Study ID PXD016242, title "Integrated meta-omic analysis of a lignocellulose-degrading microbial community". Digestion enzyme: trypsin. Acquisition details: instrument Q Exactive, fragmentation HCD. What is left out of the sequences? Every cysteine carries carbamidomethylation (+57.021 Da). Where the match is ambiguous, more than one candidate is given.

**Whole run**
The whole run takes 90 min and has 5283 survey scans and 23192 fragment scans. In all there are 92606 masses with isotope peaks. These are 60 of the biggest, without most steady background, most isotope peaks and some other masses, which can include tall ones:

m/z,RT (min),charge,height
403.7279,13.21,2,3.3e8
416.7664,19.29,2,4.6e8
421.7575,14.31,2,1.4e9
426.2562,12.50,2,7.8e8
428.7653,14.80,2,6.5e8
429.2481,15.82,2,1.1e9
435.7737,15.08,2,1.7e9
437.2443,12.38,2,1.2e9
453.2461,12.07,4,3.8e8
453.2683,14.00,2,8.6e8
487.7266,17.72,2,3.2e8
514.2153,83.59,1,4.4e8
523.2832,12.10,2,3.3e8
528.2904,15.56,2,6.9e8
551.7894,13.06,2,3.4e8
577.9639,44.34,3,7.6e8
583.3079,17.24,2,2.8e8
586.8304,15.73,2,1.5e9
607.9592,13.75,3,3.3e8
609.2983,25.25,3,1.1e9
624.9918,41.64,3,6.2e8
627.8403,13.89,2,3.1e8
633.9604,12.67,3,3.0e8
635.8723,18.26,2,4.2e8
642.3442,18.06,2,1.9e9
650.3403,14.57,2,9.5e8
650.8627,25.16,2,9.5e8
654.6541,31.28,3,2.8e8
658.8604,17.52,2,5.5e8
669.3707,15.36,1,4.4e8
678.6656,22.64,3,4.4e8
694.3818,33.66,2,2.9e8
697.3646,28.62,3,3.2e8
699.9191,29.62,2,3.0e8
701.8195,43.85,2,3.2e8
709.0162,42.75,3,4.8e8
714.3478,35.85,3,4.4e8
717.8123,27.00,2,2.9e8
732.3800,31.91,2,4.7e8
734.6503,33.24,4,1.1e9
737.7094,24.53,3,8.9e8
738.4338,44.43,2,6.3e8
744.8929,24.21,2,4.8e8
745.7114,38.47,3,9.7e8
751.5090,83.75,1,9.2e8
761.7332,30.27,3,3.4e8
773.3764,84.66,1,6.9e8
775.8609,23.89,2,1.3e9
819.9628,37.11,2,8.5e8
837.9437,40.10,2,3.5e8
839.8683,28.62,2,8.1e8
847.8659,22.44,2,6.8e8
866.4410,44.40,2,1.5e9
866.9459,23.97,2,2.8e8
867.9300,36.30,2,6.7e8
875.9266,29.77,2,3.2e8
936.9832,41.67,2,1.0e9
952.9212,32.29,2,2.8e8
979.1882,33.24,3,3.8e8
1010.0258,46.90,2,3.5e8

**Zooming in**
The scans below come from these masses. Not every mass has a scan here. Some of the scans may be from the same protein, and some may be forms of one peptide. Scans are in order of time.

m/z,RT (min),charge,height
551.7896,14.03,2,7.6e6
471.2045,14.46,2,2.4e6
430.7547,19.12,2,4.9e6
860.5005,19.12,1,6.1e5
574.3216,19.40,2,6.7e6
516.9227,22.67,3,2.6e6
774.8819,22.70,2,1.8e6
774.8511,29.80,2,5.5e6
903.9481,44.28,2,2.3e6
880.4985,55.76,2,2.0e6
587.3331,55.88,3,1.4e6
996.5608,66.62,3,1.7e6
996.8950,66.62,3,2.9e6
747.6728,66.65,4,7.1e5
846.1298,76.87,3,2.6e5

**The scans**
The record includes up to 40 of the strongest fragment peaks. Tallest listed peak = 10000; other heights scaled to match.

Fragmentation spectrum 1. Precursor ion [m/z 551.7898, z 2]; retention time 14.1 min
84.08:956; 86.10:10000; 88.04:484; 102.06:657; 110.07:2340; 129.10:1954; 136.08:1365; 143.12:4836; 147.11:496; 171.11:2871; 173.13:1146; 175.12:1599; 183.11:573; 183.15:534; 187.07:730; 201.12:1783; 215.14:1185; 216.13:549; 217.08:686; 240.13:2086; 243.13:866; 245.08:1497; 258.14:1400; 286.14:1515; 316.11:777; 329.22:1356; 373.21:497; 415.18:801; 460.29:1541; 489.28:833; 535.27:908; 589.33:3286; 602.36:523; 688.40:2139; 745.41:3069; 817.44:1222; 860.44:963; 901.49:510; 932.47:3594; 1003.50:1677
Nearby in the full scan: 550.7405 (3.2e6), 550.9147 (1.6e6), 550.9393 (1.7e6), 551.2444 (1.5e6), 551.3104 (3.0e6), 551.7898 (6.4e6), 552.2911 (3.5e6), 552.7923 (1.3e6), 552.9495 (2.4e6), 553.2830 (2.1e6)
Call: VADEVETLAR
Assignment confidence: confident
Source protein: Glycerol kinase (glpK, B5Y790, Coprothermobacter proteolyticus)
Annotated peaks: 86.10 [immonium L/I], 88.04 [immonium D], 102.06 [immonium E], 143.12 [a2], 171.11 [b2], 175.12 [y1], 187.07 [int(AD)], 215.14 [int(TL)], 217.08 [int(DE-CO)], 245.08 [int(DE)], 258.14 [a3], 286.14 [b3], 316.11 [int(ADE)], 415.18 [b4], 460.29 [y4], 589.33 [y5], 688.40 [y6], 817.44 [y7], 932.47 [y8], 1003.50 [y9]

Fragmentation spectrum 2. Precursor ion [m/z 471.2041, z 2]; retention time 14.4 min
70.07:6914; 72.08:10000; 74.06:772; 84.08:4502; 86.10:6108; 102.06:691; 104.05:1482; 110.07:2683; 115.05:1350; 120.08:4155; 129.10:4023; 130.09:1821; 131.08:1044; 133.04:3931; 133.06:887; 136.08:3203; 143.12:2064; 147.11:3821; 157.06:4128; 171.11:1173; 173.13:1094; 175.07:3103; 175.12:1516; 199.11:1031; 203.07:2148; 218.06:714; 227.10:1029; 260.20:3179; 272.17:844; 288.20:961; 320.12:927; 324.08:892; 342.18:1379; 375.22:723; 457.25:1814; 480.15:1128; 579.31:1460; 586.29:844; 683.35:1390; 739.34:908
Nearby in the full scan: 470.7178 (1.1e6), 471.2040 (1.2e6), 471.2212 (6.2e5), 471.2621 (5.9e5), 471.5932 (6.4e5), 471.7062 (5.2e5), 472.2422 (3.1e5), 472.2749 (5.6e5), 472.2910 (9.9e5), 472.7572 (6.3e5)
Call: SDCGFDLK
Assignment confidence: confident
Source protein: Glycerol kinase (glpK, B5Y790, Coprothermobacter proteolyticus)
Annotated peaks: 84.08 [immonium K-NH3], 86.10 [immonium L/I], 120.08 [immonium F], 129.10 [y1-H2O], 130.09 [y1-NH3], 133.04 [immonium C(cam)], 147.11 [y1], 175.07 [a2], 203.07 [b2], 260.20 [y2], 320.12 [int(GFD)], 375.22 [y3], 480.15 [int(DCGF)], 579.31 [y5], 739.34 [y6]

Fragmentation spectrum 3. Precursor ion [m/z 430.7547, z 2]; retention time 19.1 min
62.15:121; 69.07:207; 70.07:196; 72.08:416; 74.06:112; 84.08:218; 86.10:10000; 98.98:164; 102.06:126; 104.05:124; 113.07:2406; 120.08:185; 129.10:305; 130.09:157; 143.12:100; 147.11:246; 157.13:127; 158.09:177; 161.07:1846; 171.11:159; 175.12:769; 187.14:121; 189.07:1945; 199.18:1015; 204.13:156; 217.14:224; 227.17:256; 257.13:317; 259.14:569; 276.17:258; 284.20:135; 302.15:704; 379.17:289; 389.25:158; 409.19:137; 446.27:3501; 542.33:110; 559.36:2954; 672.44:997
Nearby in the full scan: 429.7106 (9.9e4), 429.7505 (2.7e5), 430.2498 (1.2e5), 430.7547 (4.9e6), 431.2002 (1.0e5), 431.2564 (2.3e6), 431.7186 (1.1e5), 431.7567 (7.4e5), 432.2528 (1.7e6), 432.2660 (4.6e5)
Call: GMIIGITR
Assignment confidence: confident
Source protein: Glycerol kinase (glpK, B5Y790, Coprothermobacter proteolyticus)
Annotated peaks: 74.06 [immonium T], 86.10 [immonium L/I], 104.05 [immonium M], 143.12 [int(IG-CO)], 158.09 [y1-NH3], 161.07 [a2], 171.11 [int(IG)], 175.12 [y1], 189.07 [b2], 199.18 [int(II-CO)], 227.17 [int(II)], 259.14 [y2-NH3], 276.17 [y2], 284.20 [int(IIG)], 302.15 [b3], 389.25 [y3], 446.27 [y4], 542.33 [y5-NH3], 559.36 [y5], 672.44 [y6]

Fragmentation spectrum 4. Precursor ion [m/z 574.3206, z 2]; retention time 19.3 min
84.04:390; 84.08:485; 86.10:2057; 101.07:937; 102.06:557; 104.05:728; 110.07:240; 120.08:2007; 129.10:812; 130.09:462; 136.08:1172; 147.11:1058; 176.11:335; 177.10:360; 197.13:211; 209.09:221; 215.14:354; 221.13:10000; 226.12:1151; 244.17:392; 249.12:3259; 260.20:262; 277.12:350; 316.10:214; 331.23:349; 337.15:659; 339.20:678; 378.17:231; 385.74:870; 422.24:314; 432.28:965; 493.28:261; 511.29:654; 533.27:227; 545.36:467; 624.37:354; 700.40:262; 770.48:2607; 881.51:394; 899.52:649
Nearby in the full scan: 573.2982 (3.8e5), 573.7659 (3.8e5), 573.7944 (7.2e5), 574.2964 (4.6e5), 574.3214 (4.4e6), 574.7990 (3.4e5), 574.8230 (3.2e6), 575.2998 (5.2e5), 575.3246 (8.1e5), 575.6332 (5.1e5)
Call: TFEPQITAIK
Assignment confidence: confident
Source protein: Glycerol kinase (glpK, B5Y790, Coprothermobacter proteolyticus)
Annotated peaks: 84.04 [immonium E-H2O], 84.08 [immonium K-NH3], 86.10 [immonium L/I], 101.07 [immonium Q], 102.06 [immonium E], 120.08 [immonium F], 129.10 [y1-H2O], 130.09 [y1-NH3], 147.11 [y1], 197.13 [int(IT-H2O)], 215.14 [int(IT)], 221.13 [a2], 226.12 [int(PQ)], 249.12 [b2], 260.20 [y2], 277.12 [int(FE)], 331.23 [y3], 339.20 [int(PQI)], 378.17 [b3], 385.74 [y7++], 432.28 [y4], 511.29 [int(PQITA)], 545.36 [y5], 624.37 [int(PQITAI)], 770.48 [y7], 881.51 [y8-H2O], 899.52 [y8]

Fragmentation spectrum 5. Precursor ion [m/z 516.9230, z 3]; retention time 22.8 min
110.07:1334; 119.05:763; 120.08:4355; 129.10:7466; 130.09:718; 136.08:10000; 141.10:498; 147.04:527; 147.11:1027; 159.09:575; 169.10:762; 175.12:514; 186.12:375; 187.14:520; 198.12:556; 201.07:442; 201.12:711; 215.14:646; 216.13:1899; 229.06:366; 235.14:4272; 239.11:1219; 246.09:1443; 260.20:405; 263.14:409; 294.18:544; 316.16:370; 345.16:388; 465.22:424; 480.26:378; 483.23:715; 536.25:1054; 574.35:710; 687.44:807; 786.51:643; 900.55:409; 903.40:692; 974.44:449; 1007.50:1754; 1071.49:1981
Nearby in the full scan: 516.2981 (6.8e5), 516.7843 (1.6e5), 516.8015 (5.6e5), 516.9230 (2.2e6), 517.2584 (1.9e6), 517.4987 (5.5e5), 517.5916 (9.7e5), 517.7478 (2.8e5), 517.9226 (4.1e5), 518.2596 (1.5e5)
Call: YVSKPAFEM[+15.9949]WFK
Assignment confidence: confident
Source protein: Chromosomal replication initiator protein DnaA (dnaA, B5Y6N7, Coprothermobacter proteolyticus)
Annotated peaks: 120.08 [immonium F], 129.10 [y1-H2O], 130.09 [y1-NH3], 136.08 [immonium Y], 141.10 [int(PA-CO)], 147.11 [y1], 159.09 [immonium W], 169.10 [int(PA)], 198.12 [int(SK-H2O)], 216.13 [int(SK)], 235.14 [a2], 263.14 [b2], 294.18 [y2], 316.16 [int(PAF)], 480.26 [y3], 536.25 [y8++], 903.40 [y6], 974.44 [y7], 1007.50 [y8-CH4SO], 1071.49 [y8]

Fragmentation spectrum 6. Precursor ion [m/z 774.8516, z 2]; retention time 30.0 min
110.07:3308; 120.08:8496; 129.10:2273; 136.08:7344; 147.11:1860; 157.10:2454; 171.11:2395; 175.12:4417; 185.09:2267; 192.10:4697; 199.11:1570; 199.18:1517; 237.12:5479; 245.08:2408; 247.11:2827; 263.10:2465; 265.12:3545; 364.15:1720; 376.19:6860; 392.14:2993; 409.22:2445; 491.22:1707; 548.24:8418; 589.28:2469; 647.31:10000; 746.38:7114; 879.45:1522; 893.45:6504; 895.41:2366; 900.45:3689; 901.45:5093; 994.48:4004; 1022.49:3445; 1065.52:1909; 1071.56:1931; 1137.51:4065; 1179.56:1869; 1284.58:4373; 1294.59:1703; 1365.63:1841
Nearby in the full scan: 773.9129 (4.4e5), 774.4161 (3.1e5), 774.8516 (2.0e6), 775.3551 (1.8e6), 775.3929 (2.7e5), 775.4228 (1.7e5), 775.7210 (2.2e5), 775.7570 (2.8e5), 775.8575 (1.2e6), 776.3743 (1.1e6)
Call: YTFDEFVVGDSNR
Assignment confidence: confident
Source protein: Chromosomal replication initiator protein DnaA (dnaA, B5Y6N7, Coprothermobacter proteolyticus)
Annotated peaks: 120.08 [immonium F], 129.10 [int(VG-CO)], 136.08 [immonium Y], 157.10 [int(VG)], 175.12 [y1], 237.12 [a2], 245.08 [int(DE)], 247.11 [b2-H2O], 263.10 [int(FD)], 265.12 [b2], 364.15 [int(TFD)], 376.19 [y3], 392.14 [int(FDE)], 491.22 [y4], 548.24 [y5], 647.31 [y6], 746.38 [y7], 893.45 [y8], 1022.49 [y9], 1137.51 [y10], 1284.58 [y11]
Apparently also in the isolation window: SPADNADEILDFSR (2+), giving 185.09 [b2], 409.22 [y3], 879.45 [y7], 994.48 [y8], 1065.52 [y9], 1179.56 [y10], 1294.59 [y11], 1365.63 [y12]

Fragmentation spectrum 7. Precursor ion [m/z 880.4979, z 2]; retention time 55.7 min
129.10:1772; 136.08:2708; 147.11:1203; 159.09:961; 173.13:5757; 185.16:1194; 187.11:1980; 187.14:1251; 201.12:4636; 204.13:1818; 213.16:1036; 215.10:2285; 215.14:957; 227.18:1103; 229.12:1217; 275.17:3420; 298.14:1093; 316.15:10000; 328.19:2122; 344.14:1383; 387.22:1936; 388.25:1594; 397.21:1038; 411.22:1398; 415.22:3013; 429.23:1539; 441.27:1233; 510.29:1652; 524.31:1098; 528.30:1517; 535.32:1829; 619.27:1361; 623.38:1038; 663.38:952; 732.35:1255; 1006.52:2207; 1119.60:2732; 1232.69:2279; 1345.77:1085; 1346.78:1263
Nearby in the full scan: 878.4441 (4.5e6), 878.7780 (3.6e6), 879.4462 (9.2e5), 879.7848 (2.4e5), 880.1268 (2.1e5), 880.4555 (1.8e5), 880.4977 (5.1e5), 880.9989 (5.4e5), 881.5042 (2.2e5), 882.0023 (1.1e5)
Call: TVDVLLIDDIQFIAGK
Assignment confidence: confident
Source protein: Chromosomal replication initiator protein DnaA (dnaA, B5Y6N7, Coprothermobacter proteolyticus)
Annotated peaks: 129.10 [y1-H2O], 147.11 [y1], 173.13 [a2], 185.16 [int(VL-CO)], 187.11 [y2-NH3], 201.12 [b2], 204.13 [y2], 213.16 [int(VL)], 215.10 [int(VD)], 227.18 [int(LL)], 229.12 [int(ID)], 275.17 [y3], 298.14 [b3-H2O], 316.15 [b3], 328.19 [int(DVL)], 344.14 [int(IDD)], 387.22 [a4], 388.25 [y4], 397.21 [b4-H2O], 415.22 [b4], 441.27 [int(DVLL)], 510.29 [b5-H2O], 528.30 [b5], 535.32 [y5], 623.38 [b6-H2O], 663.38 [y6], 1006.52 [y9], 1119.60 [y10], 1232.69 [y11], 1345.77 [y12], 1346.78 [y12 isotope]

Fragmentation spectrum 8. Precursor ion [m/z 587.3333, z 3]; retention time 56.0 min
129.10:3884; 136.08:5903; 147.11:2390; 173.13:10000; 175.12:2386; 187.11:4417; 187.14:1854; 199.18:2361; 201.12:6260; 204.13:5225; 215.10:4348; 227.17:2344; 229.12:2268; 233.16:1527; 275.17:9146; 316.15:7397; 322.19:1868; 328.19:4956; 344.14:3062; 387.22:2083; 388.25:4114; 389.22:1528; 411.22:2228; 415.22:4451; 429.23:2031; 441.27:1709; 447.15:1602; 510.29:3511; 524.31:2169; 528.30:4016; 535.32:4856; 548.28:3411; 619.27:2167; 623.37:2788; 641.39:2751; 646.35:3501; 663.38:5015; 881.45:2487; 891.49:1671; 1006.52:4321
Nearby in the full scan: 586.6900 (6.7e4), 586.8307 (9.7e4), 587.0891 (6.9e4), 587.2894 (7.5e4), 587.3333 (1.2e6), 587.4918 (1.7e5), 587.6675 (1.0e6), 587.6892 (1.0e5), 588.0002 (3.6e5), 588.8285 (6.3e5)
Same neutral mass as scan 7, at another charge and at about the same time. Recurring here: that scan's b5, y1, y2, y3, y4, y5, y6 and y9.
Call: TVDVLLIDDIQFIAGK
Assignment confidence: confident
Source protein: Chromosomal replication initiator protein DnaA (dnaA, B5Y6N7, Coprothermobacter proteolyticus)
Annotated peaks: 129.10 [y1-H2O], 147.11 [y1], 173.13 [a2], 187.11 [y2-NH3], 199.18 [int(LL-CO)], 201.12 [b2], 204.13 [y2], 215.10 [int(VD)], 227.17 [int(LL)], 229.12 [int(ID)], 275.17 [y3], 316.15 [b3], 328.19 [int(DVL)], 344.14 [int(IDD)], 387.22 [a4], 388.25 [y4], 389.22 [int(IQF)], 415.22 [b4], 441.27 [int(DVLL)], 510.29 [b5-H2O], 528.30 [b5], 535.32 [y5], 623.37 [b6-H2O], 641.39 [b6], 646.35 [y6-NH3], 663.38 [y6], 891.49 [y8], 1006.52 [y9]

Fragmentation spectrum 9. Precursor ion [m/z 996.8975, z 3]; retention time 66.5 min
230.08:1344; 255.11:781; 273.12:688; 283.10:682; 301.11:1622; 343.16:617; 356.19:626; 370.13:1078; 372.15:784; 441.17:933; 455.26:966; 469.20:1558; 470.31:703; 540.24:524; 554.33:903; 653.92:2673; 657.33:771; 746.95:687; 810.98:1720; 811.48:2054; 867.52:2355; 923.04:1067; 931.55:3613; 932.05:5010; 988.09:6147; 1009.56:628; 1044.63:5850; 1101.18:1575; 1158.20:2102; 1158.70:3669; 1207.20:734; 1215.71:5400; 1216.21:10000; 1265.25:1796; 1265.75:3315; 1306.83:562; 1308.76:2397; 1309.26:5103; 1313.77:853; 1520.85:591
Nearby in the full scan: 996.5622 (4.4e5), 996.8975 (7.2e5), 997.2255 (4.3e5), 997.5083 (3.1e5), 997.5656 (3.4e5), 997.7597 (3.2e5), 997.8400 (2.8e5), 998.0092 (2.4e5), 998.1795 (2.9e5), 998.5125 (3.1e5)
Call: ADGGASVDNLLLQIQADVLGLAVQRPVVR at M+1
Assignment confidence: confident
Source protein: Glycerol kinase (glpK, B5Y790, Coprothermobacter proteolyticus)
Annotated peaks: 230.08 [int(DN)], 273.12 [a4], 283.10 [b4-H2O], 301.11 [b4], 343.16 [int(DNL)], 372.15 [b5], 441.17 [b6-H2O], 470.31 [y4], 540.24 [b7-H2O], 653.92 [y12++], 746.95 [y14++], 810.98 [y15++], 811.48 [y15++ isotope], 867.52 [y16++], 923.04 [y17-NH3++], 931.55 [y17++], 932.05 [y17++ isotope], 988.09 [y18++], 1044.63 [y19++], 1101.18 [y20++], 1158.20 [y21++], 1158.70 [y21++ isotope], 1207.20 [y22-NH3++], 1215.71 [y22++], 1216.21 [y22++ isotope], 1265.25 [y23++], 1265.75 [y23++ isotope], 1306.83 [y12], 1308.76 [y24++], 1309.26 [y24++ isotope]

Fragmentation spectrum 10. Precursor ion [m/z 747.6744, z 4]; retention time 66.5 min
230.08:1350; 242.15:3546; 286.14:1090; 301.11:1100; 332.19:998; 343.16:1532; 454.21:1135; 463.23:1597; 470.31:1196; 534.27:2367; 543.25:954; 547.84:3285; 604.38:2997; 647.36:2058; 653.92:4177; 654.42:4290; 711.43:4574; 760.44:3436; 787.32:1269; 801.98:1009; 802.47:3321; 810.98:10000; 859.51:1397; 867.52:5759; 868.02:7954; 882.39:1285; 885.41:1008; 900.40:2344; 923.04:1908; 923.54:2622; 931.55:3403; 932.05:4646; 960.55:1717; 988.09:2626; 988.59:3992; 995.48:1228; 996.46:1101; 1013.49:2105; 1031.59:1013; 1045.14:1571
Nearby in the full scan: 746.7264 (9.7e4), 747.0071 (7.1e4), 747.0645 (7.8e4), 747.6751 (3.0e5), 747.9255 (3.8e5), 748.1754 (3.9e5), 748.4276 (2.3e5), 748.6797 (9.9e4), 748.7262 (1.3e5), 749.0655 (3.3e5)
Call: ADGGASVDNLLLQIQADVLGLAVQRPVVR
Assignment confidence: fairly confident
Source protein: Glycerol kinase (glpK, B5Y790, Coprothermobacter proteolyticus)
Annotated peaks: 230.08 [int(DN)], 242.15 [int(LQ)], 286.14 [int(ADV)], 301.11 [b4], 343.16 [int(DNL)], 470.31 [y4], 547.84 [y10++], 604.38 [y11++], 653.92 [y12++], 654.42 [y12++ isotope], 711.43 [y13++], 787.32 [b9], 801.98 [y15-H2O++], 802.47 [y15-NH3++], 810.98 [y15++], 867.52 [y16++], 868.02 [y16++ isotope], 882.39 [b10-H2O], 900.40 [b10], 923.04 [y17-NH3++], 923.54 [y17-NH3++ isotope], 931.55 [y17++], 932.05 [y17++ isotope], 988.09 [y18++], 988.59 [y18++ isotope], 995.48 [b11-H2O], 996.46 [b11-NH3], 1013.49 [b11]

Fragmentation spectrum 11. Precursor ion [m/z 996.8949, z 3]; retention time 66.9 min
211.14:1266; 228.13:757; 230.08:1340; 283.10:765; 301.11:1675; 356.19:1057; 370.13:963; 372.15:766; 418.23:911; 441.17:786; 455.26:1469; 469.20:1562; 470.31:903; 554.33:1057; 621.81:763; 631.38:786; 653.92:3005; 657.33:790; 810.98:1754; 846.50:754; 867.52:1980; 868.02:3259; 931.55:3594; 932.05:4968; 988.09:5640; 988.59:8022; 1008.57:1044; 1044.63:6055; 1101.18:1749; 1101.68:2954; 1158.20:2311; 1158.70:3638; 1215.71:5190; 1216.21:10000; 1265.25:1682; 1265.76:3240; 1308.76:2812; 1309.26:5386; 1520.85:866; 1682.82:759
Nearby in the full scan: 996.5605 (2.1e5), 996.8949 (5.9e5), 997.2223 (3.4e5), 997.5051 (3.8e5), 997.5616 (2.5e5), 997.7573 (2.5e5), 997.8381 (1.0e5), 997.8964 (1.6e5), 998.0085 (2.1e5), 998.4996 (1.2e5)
Call: ADGGASVDNLLLQIQADVLGLAVQRPVVR at M+1
Assignment confidence: fairly confident
Source protein: Glycerol kinase (glpK, B5Y790, Coprothermobacter proteolyticus)
Annotated peaks: 228.13 [int(NL)], 230.08 [int(DN)], 283.10 [b4-H2O], 301.11 [b4], 372.15 [b5], 441.17 [b6-H2O], 470.31 [y4], 653.92 [y12++], 810.98 [y15++], 867.52 [y16++], 868.02 [y16++ isotope], 931.55 [y17++], 932.05 [y17++ isotope], 988.09 [y18++], 988.59 [y18++ isotope], 1044.63 [y19++], 1101.18 [y20++], 1101.68 [y20++ isotope], 1158.20 [y21++], 1158.70 [y21++ isotope], 1215.71 [y22++], 1216.21 [y22++ isotope], 1265.25 [y23++], 1265.76 [y23++ isotope], 1308.76 [y24++], 1309.26 [y24++ isotope]

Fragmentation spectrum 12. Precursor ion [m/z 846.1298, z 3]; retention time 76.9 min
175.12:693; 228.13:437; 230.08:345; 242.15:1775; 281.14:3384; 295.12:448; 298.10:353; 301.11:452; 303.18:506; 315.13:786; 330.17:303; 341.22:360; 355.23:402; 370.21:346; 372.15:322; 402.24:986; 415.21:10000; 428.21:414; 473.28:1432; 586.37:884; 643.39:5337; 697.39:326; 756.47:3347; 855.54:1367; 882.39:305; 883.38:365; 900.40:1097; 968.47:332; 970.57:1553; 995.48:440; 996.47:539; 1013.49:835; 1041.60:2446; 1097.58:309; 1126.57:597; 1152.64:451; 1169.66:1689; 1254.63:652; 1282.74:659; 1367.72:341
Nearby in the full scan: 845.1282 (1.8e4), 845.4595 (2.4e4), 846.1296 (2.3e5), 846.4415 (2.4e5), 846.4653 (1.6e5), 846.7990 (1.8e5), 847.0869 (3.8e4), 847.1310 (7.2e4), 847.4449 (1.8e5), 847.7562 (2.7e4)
Compared with scan 10, this peptide measures about 451.30 Da lighter. Shared peaks include that scan's b4, b10 and b11.
Call: ADGGASVDNLLLQIQADVLGLAVQR
Assignment confidence: confident
Source protein: Glycerol kinase (glpK, B5Y790, Coprothermobacter proteolyticus)
Annotated peaks: 175.12 [y1], 228.13 [int(NL)], 230.08 [int(DN)], 242.15 [int(LQ)], 301.11 [b4], 303.18 [y2], 315.13 [int(QAD)], 341.22 [int(NLL)], 355.23 [int(LLQ)], 370.21 [int(QIQ)], 372.15 [b5], 402.24 [y3], 428.21 [int(IQAD)], 473.28 [y4], 586.37 [y5], 643.39 [y6], 697.39 [y13-NH3++], 756.47 [y7], 855.54 [y8], 882.39 [b10-H2O], 883.38 [b10-NH3], 900.40 [b10], 970.57 [y9], 995.48 [b11-H2O], 996.47 [b11-NH3], 1013.49 [b11], 1041.60 [y10], 1126.57 [b12], 1152.64 [y11-NH3], 1169.66 [y11], 1254.63 [b13], 1282.74 [y12], 1367.72 [b14]

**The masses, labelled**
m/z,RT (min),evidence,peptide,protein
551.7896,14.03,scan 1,VADEVETLAR,glpK
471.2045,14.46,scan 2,SDCGFDLK,glpK
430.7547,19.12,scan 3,GMIIGITR,glpK
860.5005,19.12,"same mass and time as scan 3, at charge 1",GMIIGITR,glpK
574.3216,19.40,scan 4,TFEPQITAIK,glpK
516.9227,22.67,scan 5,YVSKPAFEM[+15.9949]WFK,dnaA
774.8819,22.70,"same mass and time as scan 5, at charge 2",YVSKPAFEM[+15.9949]WFK,dnaA
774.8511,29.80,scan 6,YTFDEFVVGDSNR,dnaA
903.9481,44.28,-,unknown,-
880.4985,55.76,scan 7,TVDVLLIDDIQFIAGK,dnaA
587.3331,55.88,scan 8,TVDVLLIDDIQFIAGK,dnaA
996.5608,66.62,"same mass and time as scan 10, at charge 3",ADGGASVDNLLLQIQADVLGLAVQRPVVR,glpK
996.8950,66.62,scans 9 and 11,ADGGASVDNLLLQIQADVLGLAVQRPVVR at M+1,glpK
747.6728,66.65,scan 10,ADGGASVDNLLLQIQADVLGLAVQRPVVR,glpK
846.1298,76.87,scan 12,ADGGASVDNLLLQIQADVLGLAVQR,glpK

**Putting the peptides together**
- Scans 1, 2, 3, 4, 9, 10, 11 and 12: 6 peptides of Glycerol kinase (glpK, B5Y790, Coprothermobacter proteolyticus). These scans cover residues 325-334, 362-369, 397-404, 408-436 and 469-478 of its 498 residues.
- Scans 5, 6, 7 and 8: 3 peptides of Chromosomal replication initiator protein DnaA (dnaA, B5Y6N7, Coprothermobacter proteolyticus). These scans cover residues 119-130, 210-222 and 303-318 of its 543 residues.